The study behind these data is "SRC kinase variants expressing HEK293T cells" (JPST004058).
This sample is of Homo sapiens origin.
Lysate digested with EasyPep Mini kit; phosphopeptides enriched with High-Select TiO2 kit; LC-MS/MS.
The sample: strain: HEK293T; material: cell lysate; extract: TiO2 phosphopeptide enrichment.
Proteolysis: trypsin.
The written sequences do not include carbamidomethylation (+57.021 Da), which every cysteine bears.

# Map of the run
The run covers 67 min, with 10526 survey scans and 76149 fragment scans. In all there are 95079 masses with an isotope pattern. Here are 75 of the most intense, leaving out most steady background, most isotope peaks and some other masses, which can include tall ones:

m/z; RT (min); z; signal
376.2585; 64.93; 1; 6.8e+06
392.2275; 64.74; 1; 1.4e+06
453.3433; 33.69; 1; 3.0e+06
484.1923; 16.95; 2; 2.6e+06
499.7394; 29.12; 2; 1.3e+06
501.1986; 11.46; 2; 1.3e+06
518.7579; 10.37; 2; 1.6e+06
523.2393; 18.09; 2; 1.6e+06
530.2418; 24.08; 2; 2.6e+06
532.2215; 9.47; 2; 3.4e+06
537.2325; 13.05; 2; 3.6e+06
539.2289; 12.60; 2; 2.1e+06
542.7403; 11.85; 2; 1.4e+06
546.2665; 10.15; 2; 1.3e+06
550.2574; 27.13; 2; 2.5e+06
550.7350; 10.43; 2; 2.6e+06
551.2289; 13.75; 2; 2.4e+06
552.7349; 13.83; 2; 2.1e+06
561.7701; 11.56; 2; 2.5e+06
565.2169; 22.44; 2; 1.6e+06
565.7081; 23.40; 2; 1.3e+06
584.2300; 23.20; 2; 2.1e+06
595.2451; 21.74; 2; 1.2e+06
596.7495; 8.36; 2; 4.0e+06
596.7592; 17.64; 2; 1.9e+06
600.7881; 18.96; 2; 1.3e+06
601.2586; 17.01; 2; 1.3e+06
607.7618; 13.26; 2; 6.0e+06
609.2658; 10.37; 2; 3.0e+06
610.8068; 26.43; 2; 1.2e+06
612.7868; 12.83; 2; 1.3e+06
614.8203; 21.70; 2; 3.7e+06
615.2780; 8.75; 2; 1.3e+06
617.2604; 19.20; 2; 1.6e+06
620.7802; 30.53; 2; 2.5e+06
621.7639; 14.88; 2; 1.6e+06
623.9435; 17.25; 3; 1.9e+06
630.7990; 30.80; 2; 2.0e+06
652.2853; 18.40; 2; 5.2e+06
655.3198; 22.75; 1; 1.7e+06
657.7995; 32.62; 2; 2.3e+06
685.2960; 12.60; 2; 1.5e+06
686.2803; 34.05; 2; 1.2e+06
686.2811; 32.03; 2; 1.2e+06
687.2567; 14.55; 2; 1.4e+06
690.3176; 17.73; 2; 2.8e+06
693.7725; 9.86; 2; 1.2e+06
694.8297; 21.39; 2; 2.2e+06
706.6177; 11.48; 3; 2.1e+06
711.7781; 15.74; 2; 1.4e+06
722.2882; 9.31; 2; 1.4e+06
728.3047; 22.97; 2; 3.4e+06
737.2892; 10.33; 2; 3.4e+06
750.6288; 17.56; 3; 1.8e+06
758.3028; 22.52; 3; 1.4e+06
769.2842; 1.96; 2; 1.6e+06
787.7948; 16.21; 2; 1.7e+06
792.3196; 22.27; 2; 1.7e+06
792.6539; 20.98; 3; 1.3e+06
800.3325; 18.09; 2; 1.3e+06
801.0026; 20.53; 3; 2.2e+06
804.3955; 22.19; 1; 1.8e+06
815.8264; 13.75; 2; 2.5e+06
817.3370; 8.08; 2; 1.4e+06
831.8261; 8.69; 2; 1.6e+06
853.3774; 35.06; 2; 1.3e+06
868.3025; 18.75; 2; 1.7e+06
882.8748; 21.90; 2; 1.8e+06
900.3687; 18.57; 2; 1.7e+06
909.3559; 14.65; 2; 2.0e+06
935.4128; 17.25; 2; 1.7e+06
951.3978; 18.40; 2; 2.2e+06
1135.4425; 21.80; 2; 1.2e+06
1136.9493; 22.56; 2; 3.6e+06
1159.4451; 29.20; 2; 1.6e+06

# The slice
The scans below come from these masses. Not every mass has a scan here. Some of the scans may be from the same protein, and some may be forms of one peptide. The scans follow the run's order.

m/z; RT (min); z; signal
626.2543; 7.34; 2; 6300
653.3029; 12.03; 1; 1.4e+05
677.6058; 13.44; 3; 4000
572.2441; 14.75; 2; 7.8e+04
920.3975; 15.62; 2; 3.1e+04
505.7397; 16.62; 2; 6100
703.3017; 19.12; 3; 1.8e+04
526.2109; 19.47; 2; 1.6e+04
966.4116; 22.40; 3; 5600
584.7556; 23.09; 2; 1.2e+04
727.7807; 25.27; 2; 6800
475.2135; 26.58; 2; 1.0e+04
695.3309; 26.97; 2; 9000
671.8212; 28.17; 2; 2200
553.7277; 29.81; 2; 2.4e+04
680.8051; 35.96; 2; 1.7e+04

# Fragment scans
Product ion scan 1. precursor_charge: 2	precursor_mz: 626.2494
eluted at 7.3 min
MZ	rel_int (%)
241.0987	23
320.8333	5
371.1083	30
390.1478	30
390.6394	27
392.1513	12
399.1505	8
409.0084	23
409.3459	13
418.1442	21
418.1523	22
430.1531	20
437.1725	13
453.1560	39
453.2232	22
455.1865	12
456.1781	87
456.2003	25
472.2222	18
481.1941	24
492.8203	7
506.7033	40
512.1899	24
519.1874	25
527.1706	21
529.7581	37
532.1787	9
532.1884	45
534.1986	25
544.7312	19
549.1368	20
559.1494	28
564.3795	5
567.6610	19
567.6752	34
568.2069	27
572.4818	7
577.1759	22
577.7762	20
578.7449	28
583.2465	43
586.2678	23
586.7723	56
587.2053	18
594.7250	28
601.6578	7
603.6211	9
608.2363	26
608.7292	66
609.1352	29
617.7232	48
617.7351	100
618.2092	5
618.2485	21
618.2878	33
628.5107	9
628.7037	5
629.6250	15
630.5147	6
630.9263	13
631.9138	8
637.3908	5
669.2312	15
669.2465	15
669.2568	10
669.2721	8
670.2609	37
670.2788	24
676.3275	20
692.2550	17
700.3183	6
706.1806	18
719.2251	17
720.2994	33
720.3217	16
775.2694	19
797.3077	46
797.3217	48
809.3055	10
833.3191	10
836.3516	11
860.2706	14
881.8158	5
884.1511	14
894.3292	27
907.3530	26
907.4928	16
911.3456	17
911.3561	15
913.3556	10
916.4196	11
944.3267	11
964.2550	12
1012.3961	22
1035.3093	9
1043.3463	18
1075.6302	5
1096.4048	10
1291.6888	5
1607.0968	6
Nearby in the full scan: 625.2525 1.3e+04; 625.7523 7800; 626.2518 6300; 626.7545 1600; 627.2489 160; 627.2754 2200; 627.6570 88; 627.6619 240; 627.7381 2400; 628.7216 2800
What each peak is:
y2 +Y[Phospho]R 418.1523
y3 +N 532.1884
y4 +H 669.2465
y5 +Q 797.3077
y5++ 399.1505
y6 +N 911.3561
y6++ 456.1781
y7 +T 1012.3961
y7++ 506.7033
b4 455.1865
b5 +Q 583.2465
b6 +H 720.2994
y5-NH3++ 390.6394
y6-NH3 894.3292
b4-H2O 437.1725
precursor-NH3++ 617.7351
Peptide candidates:
#1 [Gln->pyro-Glu]-QQTNQHNY[Phospho]R: 99%

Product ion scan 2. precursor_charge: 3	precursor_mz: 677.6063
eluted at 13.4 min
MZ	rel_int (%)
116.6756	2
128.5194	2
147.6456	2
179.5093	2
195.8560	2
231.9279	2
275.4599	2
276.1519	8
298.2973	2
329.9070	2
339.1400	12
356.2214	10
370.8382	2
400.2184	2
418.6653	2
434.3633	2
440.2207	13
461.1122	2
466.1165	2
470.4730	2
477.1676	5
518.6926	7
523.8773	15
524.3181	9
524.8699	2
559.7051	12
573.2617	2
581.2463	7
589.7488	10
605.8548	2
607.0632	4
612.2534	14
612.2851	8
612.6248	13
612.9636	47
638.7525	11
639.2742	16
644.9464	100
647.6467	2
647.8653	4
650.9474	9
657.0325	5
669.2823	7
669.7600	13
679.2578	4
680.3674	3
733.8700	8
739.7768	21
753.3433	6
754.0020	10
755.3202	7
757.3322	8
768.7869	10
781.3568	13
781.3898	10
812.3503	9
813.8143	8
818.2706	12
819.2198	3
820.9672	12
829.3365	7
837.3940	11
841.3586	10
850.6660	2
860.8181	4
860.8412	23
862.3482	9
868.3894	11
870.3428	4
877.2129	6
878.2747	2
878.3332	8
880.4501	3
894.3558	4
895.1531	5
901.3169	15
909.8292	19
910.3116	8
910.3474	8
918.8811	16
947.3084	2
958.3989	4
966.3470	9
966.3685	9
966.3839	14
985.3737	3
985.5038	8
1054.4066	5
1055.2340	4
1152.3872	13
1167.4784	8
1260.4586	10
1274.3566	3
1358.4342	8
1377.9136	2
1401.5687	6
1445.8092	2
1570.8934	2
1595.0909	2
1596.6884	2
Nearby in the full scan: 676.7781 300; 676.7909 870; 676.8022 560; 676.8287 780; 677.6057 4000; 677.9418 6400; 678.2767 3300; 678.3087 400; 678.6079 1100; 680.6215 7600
What each peak is:
y2 +EK 276.1519
y6 755.3202
y7 +D 870.3428
y8 +D 985.3737
y9 +S[Phospho] 1152.3872
y15++ 909.8292
y16++ +I 966.3685
b8++ 440.2207
b11++ +S[Phospho]DD 638.7525
b15++ 878.3332
y9-H3PO4 1054.4066
y12-H3PO4++ 739.7768
y15-H3PO4++ 860.8412
y15-NH3++ 901.3169
b6-H3PO4 524.3181
b11-H3PO4++ 589.7488
b15-H3PO4++ 829.3365
precursor-H3PO4+++ 644.9464
Peptide candidates:
#1 VIGKGS[Phospho]EKS[Phospho]DDNSYDEK: 99%

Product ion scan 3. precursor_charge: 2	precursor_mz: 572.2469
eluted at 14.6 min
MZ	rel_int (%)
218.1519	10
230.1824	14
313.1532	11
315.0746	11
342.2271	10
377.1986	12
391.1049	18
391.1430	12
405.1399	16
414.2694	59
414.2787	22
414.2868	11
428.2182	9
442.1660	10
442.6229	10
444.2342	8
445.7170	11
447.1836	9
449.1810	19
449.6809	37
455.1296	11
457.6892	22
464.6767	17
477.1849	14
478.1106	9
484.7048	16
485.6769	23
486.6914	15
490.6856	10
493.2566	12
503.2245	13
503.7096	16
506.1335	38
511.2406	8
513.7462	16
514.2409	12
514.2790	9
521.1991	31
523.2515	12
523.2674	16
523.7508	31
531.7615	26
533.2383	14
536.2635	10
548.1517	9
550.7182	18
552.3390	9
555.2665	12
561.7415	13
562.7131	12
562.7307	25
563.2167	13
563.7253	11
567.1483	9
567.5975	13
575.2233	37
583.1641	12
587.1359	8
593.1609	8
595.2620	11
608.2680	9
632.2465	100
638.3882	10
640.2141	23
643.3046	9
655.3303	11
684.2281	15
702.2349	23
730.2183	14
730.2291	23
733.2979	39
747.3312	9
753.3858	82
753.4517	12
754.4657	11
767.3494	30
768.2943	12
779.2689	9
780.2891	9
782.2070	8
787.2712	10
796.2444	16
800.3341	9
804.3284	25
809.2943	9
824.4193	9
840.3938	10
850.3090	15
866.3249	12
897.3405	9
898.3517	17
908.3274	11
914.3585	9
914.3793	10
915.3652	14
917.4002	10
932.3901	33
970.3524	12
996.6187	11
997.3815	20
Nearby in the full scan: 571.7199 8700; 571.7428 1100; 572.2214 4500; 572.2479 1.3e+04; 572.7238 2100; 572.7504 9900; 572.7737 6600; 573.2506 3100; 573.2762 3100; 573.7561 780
What each peak is:
y2 +AK 218.1519
y4 +PV 414.2694
y7 +DSH 753.3858
y7++ 377.1986
b2 +FY[Phospho] 391.1049
b3 +D 506.1335
b4 +S 593.1609
b5 +H 730.2183
b8 +PVA 997.3815
b6-H2O++ 405.1399
b7-H2O 908.3274
precursor-H3PO4++ 523.2515
precursor-NH3++ 563.7253
Peptide candidates:
#1 FY[Phospho]DSHPVAK: 99%

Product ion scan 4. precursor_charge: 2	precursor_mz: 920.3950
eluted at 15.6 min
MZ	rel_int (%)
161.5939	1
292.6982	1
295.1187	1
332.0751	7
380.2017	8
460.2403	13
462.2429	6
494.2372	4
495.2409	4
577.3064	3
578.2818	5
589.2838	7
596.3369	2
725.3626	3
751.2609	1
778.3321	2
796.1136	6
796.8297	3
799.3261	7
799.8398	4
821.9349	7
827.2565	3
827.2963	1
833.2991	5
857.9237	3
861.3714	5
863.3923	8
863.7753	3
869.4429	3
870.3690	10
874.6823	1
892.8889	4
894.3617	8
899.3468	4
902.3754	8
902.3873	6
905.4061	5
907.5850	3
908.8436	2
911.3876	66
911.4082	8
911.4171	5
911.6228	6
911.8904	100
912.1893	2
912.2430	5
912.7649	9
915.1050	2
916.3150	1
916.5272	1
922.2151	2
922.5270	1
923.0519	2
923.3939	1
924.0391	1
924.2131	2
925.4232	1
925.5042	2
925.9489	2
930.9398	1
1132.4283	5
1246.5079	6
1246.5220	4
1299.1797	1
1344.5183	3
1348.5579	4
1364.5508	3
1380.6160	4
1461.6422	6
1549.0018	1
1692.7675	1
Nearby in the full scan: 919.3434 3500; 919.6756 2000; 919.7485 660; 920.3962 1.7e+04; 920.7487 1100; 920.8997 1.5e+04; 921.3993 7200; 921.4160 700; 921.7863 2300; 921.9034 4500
What each peak is:
y4 460.2403
y5 +E 589.2838
y9 905.4061
y14++ 799.3261
b4 494.2372
precursor-H2O++ 911.3876
precursor-NH3++ 911.8904
Peptide candidates:
#1 ELHNT[Phospho]PYGTASEPSEK: 60%
#2 ELHNTPY[Phospho]GTASEPSEK: 25%
Same sequence; the site is what is uncertain.

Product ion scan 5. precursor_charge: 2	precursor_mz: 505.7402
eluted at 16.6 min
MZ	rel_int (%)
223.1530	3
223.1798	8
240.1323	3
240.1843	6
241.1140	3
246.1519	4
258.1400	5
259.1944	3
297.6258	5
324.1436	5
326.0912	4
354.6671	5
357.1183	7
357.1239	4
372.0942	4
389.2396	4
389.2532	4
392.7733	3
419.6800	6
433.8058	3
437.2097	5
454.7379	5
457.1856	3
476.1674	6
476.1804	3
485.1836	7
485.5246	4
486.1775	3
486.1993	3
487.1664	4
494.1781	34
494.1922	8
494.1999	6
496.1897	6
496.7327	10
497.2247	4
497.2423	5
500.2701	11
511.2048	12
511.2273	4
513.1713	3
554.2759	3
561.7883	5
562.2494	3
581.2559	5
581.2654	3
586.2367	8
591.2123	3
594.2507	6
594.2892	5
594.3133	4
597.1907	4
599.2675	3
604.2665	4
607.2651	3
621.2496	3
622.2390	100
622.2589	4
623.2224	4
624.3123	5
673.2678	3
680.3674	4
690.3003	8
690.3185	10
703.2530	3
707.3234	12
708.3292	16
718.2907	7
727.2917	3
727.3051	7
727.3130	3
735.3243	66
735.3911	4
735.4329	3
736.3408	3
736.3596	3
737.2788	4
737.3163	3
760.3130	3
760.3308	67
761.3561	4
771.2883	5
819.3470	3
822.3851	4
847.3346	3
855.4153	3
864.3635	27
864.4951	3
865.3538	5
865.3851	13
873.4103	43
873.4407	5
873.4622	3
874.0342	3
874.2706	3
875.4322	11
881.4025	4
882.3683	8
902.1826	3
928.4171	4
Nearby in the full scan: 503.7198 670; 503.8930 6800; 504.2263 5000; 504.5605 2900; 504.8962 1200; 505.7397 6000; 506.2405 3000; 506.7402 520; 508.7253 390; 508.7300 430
What each peak is:
y3 +IEK 389.2396
y5 +Y[Phospho]Q 760.3308
y6 +L 873.4103
y6++ 437.2097
b3 +HLY[Phospho] 494.1781
b4 +Q 622.2390
b5 +I 735.3243
b6 +E 864.3635
y4-NH3 500.2701
b3-H2O 476.1674
b5-NH3 718.2907
b6-NH3 847.3346
a2 223.1530
a5 707.3234
precursor-H2O++ 496.7327
precursor-NH3++ 497.2247
internal-LY[Phospho] 357.1239
internal-Y[Phospho]Q 372.0942
internal-LY[Phospho]Q 485.1836
Peptide candidates:
#1 HLY[Phospho]QIEK: 99%

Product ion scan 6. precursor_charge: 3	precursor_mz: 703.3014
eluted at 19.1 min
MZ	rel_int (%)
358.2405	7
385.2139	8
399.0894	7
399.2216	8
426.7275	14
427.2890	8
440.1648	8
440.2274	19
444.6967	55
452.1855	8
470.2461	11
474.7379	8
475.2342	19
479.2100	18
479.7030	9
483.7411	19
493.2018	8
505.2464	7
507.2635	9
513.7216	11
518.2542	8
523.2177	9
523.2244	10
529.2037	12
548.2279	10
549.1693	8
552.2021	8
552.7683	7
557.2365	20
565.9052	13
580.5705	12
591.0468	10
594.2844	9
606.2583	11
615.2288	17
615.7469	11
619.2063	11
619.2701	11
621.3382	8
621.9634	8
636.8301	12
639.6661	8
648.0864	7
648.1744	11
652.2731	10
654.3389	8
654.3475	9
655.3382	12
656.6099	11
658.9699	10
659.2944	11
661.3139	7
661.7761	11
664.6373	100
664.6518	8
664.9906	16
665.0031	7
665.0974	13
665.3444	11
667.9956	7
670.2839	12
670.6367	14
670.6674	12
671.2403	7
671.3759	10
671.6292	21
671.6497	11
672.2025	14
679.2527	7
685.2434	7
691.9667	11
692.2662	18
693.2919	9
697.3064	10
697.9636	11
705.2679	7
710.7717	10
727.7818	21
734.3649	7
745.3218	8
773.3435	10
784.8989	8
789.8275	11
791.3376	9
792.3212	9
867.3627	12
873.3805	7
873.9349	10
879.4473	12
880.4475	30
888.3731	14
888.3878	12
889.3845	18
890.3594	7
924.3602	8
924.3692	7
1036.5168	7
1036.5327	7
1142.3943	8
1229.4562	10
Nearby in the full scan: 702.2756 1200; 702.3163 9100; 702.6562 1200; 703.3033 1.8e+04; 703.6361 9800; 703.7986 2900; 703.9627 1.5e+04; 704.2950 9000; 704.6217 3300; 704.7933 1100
What each peak is:
y5 529.2037
y6 +Y 692.2662
y7 +V 791.3376
y8 +P 888.3878
y8++ 444.6967
y10 +SS[Phospho] 1142.3943
y11 +S 1229.4562
y11++ 615.2288
y12++ +Q 679.2527
y13++ +P 727.7818
y16++ +HQQ 924.3692
b5 654.3389
b7 +PQ 879.4473
b7++ 440.2274
b8++ +S 483.7411
b11++ +SS[Phospho]P 659.2944
y6-H3PO4 594.2844
y9-H3PO4++ 479.2100
b6-NH3 734.3649
b8-H2O++ 474.7379
b8-NH3++ 475.2342
b9-H2O++ 518.2542
precursor-H3PO4+++ 670.6367
precursor-H2O+++ 697.3064
internal-PVYGSS[Phospho] 671.2403
Peptide candidates:
#1 FIHQQPQSSS[Phospho]PVYGSS[Phospho]AK: 20%
#2 FIHQQPQSSS[Phospho]PVYGS[Phospho]SAK: 15%
#3 FIHQQPQS[Phospho]SSPVYGSS[Phospho]AK: 10%
#4 FIHQQPQS[Phospho]SSPVYGS[Phospho]SAK: 10%
Same sequence; the site is what is uncertain.

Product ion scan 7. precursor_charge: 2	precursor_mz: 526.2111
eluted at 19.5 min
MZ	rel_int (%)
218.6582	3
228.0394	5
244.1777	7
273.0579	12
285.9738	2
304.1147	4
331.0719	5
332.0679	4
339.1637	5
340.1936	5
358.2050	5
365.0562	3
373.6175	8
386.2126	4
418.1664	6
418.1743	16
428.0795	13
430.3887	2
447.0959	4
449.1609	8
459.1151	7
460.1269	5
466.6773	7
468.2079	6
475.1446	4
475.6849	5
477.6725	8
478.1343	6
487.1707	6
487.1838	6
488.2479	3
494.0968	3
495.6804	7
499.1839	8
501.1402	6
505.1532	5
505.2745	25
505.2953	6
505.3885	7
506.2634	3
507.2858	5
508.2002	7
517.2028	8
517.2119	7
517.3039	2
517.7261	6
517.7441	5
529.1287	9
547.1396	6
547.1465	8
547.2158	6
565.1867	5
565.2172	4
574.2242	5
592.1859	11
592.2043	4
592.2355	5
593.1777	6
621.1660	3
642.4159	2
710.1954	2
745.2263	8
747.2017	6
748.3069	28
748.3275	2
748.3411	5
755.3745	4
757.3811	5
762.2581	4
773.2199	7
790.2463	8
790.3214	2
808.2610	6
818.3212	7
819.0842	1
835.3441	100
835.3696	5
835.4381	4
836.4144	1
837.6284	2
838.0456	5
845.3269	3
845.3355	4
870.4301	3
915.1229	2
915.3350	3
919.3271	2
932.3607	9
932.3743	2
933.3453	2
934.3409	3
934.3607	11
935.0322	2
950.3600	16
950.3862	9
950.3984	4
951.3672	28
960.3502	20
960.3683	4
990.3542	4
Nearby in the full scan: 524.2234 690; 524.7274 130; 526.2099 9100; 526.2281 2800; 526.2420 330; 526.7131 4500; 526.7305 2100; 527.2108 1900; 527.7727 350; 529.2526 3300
What each peak is:
y3 +NPK 358.2050
y4 +F 505.2745
y5 +Y[Phospho] 748.3069
y6 +S 835.3441
y6++ 418.1743
y7 +D 950.3600
y7++ 475.6849
b3 +TDS 304.1147
b4 +Y[Phospho] 547.1465
b6 +FN 808.2610
y4-NH3 488.2479
y6-NH3 818.3212
y7-H2O 932.3607
y7-NH3 933.3453
y7-H2O++ 466.6773
b4-H2O 529.1287
b6-H2O 790.2463
precursor-H2O++ 517.2028
internal-SY[Phospho]F-H2O 460.1269
internal-SY[Phospho]F 478.1343
Peptide candidates:
#1 TDSY[Phospho]FNPK: 99%

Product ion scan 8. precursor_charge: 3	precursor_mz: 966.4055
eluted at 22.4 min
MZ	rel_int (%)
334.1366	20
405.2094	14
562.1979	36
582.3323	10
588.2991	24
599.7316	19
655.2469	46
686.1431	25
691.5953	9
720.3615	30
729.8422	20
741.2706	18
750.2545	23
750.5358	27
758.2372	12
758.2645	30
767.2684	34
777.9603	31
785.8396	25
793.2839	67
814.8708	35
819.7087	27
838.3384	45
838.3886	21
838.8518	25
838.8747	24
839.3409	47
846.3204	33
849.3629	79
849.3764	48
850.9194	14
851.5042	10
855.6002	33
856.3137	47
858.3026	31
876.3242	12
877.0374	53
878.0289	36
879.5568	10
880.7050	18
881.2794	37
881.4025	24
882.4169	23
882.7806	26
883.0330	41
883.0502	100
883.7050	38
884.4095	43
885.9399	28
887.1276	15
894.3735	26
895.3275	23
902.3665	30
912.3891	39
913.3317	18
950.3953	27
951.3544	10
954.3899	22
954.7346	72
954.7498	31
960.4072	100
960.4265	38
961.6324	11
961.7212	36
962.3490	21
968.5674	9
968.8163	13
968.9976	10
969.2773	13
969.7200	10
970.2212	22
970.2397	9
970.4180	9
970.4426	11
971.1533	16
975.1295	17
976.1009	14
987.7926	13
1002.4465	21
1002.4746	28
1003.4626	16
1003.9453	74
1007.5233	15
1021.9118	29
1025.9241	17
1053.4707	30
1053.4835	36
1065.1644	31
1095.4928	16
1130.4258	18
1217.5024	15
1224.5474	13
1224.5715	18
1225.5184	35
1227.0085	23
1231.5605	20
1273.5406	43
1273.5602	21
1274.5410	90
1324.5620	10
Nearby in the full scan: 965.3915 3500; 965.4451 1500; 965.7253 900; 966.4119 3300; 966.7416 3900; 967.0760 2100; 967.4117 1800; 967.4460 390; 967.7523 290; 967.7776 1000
What each peak is:
y3 +TER 405.2094
y6 +DTV 720.3615
y13++ 729.8422
y16++ +SES 881.4025
y19++ +GGQ 1002.4465
y23++ 1273.5406
y23+++ 849.3629
y24+++ +T 883.0502
b6 793.2839
b8 +TG 951.3544
b15++ 838.3384
b16++ +Q 902.3665
y5-NH3 588.2991
b3-H2O 334.1366
b7-H2O 876.3242
precursor-H2O+++ 960.4072
Peptide candidates:
#1 YSTPTY[Phospho]TGGQSESHVQSASEDTVTER: 90%

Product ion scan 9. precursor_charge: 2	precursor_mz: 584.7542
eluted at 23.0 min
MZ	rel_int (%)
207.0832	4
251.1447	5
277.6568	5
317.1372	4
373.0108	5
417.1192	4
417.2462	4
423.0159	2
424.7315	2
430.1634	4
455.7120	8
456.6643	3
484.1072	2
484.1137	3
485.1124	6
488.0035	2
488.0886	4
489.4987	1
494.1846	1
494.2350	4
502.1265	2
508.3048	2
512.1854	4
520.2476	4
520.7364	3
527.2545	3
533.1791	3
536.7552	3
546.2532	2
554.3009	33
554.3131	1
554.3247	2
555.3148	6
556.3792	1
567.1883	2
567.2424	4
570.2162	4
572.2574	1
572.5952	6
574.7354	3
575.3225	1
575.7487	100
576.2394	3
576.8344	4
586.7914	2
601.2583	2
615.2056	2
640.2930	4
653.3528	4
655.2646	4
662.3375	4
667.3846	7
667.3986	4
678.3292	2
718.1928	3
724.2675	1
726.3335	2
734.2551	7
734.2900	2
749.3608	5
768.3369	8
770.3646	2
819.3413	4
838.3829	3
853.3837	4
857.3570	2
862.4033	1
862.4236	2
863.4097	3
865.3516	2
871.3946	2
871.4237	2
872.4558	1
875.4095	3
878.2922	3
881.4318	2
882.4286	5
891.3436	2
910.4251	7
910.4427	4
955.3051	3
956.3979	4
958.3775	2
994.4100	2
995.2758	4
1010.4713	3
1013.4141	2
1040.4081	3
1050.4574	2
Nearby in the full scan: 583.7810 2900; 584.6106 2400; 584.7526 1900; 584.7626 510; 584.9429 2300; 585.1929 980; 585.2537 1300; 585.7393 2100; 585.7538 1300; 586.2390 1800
What each peak is:
y3 +LER 417.2462
y4 +H 554.3009
y4++ 277.6568
y5 +I 667.3846
y6 +Y[Phospho] 910.4251
y6++ 455.7120
b3 +EEY[Phospho] 502.1265
b4 +I 615.2056
b6 +HL 865.3516
b7 +E 994.4100
b3-H2O 484.1137
b5-H2O 734.2551
precursor-H2O++ 575.7487
precursor-NH3++ 576.2394
internal-Y[Phospho]IH 494.1846
Peptide candidates:
#1 EEY[Phospho]IHLER: 99%

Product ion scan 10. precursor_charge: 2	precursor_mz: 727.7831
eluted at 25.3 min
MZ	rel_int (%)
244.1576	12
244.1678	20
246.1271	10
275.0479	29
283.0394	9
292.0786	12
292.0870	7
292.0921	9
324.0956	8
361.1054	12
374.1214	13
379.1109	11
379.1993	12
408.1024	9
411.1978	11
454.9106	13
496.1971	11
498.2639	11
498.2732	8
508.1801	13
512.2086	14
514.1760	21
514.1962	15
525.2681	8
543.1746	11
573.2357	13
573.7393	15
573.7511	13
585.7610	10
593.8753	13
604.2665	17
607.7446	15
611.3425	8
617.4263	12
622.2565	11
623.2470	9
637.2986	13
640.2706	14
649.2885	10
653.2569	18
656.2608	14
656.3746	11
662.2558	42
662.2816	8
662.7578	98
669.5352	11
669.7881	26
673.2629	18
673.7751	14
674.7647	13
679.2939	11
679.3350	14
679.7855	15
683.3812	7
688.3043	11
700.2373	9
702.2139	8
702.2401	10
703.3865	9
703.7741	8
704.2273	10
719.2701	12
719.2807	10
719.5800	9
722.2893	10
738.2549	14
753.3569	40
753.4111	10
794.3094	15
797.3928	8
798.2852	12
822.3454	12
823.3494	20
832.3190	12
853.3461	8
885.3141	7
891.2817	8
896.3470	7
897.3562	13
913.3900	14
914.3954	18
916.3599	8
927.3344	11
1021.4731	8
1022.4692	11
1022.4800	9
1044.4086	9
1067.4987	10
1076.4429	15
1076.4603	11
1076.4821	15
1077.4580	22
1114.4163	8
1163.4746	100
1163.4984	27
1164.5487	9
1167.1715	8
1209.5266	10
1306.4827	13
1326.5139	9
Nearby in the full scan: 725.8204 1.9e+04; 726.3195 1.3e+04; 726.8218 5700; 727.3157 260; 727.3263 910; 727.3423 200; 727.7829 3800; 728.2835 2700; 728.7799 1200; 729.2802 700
What each peak is:
y2 +PK 244.1678
y4 +TS[Phospho] 512.2086
y5 +Q 640.2706
y6 +L 753.3569
y7 +C 913.3900
y8 +Y 1076.4429
y9 +S 1163.4746
y10++ +C 662.2558
b2 +MC 292.0786
b3 +S 379.1109
b5 +YC 702.2139
b8 +LQT 1044.4086
y5-H2O 622.2565
y5-NH3 623.2470
y7-NH3 896.3470
y9-H2O++ 573.2357
y9-NH3++ 573.7393
y10-NH3 1306.4827
y10-H2O++ 653.2569
b3-H2O 361.1054
precursor-NH3++ 719.2701
Peptide candidates:
#1 MCSYCLQTS[Phospho]PK: 98%

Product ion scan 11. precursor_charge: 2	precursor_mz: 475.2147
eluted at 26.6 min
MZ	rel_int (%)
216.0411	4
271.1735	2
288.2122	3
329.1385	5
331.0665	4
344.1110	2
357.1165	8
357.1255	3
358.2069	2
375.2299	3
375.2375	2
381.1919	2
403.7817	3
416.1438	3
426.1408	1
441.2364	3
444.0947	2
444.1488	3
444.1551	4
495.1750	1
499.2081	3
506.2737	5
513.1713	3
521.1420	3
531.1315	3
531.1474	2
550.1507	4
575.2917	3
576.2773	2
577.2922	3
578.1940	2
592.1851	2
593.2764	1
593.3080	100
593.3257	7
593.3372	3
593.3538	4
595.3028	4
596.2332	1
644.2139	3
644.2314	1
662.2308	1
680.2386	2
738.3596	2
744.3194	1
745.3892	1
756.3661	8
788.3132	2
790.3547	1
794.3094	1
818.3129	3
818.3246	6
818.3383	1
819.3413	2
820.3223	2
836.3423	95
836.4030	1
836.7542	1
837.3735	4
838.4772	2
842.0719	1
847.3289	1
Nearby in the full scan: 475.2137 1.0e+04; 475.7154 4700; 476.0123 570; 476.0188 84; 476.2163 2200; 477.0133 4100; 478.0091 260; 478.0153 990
What each peak is:
y3 +SLR 375.2375
y4 +M 506.2737
y5 +S 593.3080
y6 +Y[Phospho] 836.3423
b2 +IY[Phospho] 357.1165
b3 +S 444.1551
b5 +MS 662.2308
y2-NH3 271.1735
y3-NH3 358.2069
y5-H2O 575.2917
y5-NH3 576.2773
y6-H2O 818.3246
b3-H2O 426.1408
b5-H2O 644.2139
imm Y(ph) 216.0411
Peptide candidates:
#1 IY[Phospho]SMSLR: 99%

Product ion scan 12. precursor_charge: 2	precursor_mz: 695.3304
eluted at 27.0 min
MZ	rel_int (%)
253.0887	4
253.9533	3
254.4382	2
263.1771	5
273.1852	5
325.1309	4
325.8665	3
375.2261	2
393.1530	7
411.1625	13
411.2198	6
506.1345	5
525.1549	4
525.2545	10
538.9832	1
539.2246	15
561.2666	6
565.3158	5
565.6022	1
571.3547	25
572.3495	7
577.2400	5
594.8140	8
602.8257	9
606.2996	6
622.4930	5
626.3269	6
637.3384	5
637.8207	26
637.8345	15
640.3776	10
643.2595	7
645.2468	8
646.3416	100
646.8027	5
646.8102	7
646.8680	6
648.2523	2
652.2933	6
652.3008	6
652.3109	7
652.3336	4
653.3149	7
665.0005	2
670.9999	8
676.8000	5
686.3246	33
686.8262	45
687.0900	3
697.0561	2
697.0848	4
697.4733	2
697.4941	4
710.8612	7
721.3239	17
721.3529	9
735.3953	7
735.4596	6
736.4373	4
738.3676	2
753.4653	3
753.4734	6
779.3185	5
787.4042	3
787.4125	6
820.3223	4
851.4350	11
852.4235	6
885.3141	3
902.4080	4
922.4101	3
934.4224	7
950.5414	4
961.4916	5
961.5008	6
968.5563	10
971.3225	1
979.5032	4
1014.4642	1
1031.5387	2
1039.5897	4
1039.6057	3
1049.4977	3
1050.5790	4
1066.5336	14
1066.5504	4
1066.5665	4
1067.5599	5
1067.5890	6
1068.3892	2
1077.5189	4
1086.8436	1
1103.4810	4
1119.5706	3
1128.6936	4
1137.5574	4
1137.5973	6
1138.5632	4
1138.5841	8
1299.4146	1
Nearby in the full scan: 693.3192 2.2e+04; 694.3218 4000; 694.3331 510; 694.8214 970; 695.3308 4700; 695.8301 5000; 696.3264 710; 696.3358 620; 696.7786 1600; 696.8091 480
What each peak is:
y5 571.3547
y6 +S[Phospho] 738.3676
y7 +L 851.4350
y8 +Q 979.5032
y9 +S 1066.5336
y10 +A 1137.5574
y11++ +H 637.8207
b2 +DH 253.0887
b4 +AS 411.1625
b5 +Q 539.2246
b6 +L 652.3008
y6-H3PO4 640.3776
y7-H3PO4 753.4653
y8-H2O 961.4916
y9-H3PO4 968.5563
y9-NH3 1049.4977
y9-NH3++ 525.2545
y10-H3PO4 1039.5897
y10-H2O 1119.5706
b4-H2O 393.1530
b7-H3PO4 721.3239
precursor-H3PO4++ 646.3416
precursor-H2O++ 686.3246
precursor-NH3++ 686.8262
y10 isotope 1138.5632
Peptide candidates:
#1 DHASQLS[Phospho]PVLSR: 99%

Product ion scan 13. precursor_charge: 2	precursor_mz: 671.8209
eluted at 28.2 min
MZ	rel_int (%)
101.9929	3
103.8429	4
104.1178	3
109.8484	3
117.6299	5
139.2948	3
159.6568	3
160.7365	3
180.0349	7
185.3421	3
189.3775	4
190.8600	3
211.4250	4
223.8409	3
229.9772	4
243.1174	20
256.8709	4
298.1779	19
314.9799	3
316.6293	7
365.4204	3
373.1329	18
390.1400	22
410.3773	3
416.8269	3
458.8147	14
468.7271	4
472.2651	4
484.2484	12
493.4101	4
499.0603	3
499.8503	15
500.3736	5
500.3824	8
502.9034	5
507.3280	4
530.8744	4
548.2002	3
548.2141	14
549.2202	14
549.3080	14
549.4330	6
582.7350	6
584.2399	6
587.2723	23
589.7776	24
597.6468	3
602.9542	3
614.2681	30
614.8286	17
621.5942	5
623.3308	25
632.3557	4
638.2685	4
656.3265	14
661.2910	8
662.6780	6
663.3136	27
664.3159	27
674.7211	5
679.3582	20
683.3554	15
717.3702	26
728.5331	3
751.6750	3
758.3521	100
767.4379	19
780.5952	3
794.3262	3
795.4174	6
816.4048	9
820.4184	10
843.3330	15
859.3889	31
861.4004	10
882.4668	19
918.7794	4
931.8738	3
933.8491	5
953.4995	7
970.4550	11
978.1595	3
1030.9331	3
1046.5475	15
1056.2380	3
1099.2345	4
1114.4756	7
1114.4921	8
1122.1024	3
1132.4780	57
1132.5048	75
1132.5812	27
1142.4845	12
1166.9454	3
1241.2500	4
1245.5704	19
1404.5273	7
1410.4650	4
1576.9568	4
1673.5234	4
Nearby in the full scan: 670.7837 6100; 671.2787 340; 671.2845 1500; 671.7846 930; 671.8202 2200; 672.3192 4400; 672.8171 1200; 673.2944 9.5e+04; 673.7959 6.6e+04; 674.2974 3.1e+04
What each peak is:
y2 +Y[Phospho]K 390.1400
y4 +SA 548.2141
y5 +L 661.2910
y6 +P 758.3521
y7 +T 859.3889
y10 +SGE 1132.5048
y11 +L 1245.5704
b3 +PLS 298.1779
b5 +GE 484.2484
b8 +TPL 795.4174
b9 +S 882.4668
b10 +A 953.4995
y10-H2O 1114.4756
a8 767.4379
precursor-NH3++ 663.3136
Peptide candidates:
#1 PLSGETPLSAY[Phospho]K: 99%

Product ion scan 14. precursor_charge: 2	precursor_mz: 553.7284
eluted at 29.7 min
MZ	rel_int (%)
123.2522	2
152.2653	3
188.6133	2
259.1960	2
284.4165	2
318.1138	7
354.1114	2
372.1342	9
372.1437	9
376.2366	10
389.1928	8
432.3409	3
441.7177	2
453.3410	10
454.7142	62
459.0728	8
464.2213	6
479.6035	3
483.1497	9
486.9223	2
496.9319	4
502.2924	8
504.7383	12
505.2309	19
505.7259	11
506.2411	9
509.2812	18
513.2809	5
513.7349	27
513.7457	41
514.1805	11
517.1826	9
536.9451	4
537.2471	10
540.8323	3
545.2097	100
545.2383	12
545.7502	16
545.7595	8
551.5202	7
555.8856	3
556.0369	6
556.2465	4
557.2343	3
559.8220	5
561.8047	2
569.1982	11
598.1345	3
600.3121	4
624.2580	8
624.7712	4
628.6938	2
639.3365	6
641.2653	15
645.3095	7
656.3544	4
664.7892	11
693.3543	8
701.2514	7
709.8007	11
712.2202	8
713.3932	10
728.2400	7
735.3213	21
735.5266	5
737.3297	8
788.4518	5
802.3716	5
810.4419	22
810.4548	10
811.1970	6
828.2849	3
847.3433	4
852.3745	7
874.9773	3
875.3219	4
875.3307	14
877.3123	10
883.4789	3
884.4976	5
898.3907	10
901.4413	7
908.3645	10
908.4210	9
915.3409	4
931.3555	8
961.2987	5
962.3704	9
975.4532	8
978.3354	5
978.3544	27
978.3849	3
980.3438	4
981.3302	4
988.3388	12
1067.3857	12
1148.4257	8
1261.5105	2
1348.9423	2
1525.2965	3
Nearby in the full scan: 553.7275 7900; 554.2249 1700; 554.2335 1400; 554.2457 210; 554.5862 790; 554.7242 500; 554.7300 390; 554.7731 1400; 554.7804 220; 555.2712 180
What each peak is:
y5 735.3213
y6 +Y[Phospho] 978.3544
b2 +KY[Phospho] 372.1342
b4 +Y[Phospho]L 728.2400
b5 +F 875.3219
b3-NH3 598.1345
precursor-H3PO4++ 504.7383
precursor-NH3++ 545.2097
Peptide candidates:
#1 KY[Phospho]Y[Phospho]LFGR: 95%

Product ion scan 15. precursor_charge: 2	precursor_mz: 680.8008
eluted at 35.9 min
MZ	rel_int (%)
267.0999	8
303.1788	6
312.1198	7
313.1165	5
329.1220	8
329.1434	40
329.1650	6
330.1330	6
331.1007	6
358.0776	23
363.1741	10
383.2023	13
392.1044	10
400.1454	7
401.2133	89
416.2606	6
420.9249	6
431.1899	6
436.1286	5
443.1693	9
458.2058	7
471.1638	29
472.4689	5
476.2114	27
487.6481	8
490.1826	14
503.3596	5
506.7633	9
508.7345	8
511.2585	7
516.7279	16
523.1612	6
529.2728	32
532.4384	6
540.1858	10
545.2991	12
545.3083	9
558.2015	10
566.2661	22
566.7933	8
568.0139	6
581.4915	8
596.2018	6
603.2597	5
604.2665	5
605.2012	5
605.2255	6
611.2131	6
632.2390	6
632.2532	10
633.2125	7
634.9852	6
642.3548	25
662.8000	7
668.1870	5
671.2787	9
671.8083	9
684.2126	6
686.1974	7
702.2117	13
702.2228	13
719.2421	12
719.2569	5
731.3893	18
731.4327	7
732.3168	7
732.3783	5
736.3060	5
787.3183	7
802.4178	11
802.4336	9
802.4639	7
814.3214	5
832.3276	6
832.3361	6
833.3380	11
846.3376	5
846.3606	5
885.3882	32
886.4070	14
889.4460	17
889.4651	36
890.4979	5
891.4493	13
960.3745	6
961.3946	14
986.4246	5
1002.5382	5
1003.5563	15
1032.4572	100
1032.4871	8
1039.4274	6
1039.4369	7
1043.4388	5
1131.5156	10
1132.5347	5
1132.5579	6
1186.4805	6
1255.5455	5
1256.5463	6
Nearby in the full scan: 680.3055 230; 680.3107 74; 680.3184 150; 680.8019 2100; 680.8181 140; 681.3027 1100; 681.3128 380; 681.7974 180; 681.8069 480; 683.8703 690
What each peak is:
y3 +PER 401.2133
y4 +Q 529.2728
y5 +L 642.3548
y6 +Y[Phospho] 885.3882
y7 +F 1032.4572
y7++ 516.7279
y8 +V 1131.5156
y8++ 566.2661
b3 +NDV 329.1434
b4 +F 476.2114
b5 +Y[Phospho] 719.2421
b6 +L 832.3276
b7 +Q 960.3745
b9 +PE 1186.4805
y3-H2O 383.2023
y4-H2O 511.2585
b3-NH3 312.1198
b4-H2O 458.2058
b5-NH3 702.2117
b6-H2O 814.3214
b8-H2O 1039.4274
precursor-H2O++ 671.8083
internal-VFY[Phospho]L 603.2597
internal-DVFY[Phospho] 605.2012
Peptide candidates:
#1 NDVFY[Phospho]LQPER: 99%

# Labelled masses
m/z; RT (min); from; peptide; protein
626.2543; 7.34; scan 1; [Gln->pyro-Glu]-QQTNQHNY[Phospho]R; PHIP
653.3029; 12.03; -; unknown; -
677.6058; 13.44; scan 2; VIGKGS[Phospho]EKS[Phospho]DDNSYDEK; SARS1
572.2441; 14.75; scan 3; FY[Phospho]DSHPVAK; ZBED4
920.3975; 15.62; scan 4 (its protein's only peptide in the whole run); ELHNT[Phospho]PYGTASEPSEK (site uncertain); KCTD5 (rests on one peptide)
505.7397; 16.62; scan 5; HLY[Phospho]QIEK; PIK3C2A
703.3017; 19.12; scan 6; FIHQQPQSSS[Phospho]PVYGSS[Phospho]AK (only a guess); PXN, if the peptide is right
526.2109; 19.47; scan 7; TDSY[Phospho]FNPK; TRMT1L
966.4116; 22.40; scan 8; YSTPTY[Phospho]TGGQSESHVQSASEDTVTER; TRMT1L
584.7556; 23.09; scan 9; EEY[Phospho]IHLER; ZDBF2
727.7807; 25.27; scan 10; MCSYCLQTS[Phospho]PK; ZMYM4
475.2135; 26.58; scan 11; IY[Phospho]SMSLR; PHIP
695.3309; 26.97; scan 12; DHASQLS[Phospho]PVLSR; ZC3H3
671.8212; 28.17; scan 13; PLSGETPLSAY[Phospho]K; ZC3H3
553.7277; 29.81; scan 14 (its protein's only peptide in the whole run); KY[Phospho]Y[Phospho]LFGR; PPP1R8 (rests on one peptide)
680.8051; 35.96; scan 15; NDVFY[Phospho]LQPER; ZMYM4 (or a close relative)

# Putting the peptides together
- Scans 1 and 11: 2 peptides of PH-interacting protein (PHIP, Q8WWQ0). These scans cover residues 789-797 and 1403-1409 of its 1821 residues.
- Scans 7 and 8: 2 peptides of tRNA (guanine(27)-N(2))-dimethyltransferase (TRMT1L, Q7Z2T5). These scans cover residues 248-255 and 691-716 of its 733 residues.
- Scans 10 and 15: 2 peptides of Zinc finger MYM-type protein 4 (ZMYM4, Q5VZL5). These scans cover residues 774-784 and 1488-1497 of its 1548 residues. 1 of the peptides could also come from a close relative.
- Scans 12 and 13: 2 peptides of Zinc finger CCCH domain-containing protein 3 (ZC3H3, Q8IXZ2). These scans cover residues 402-413 and 429-440 of its 948 residues.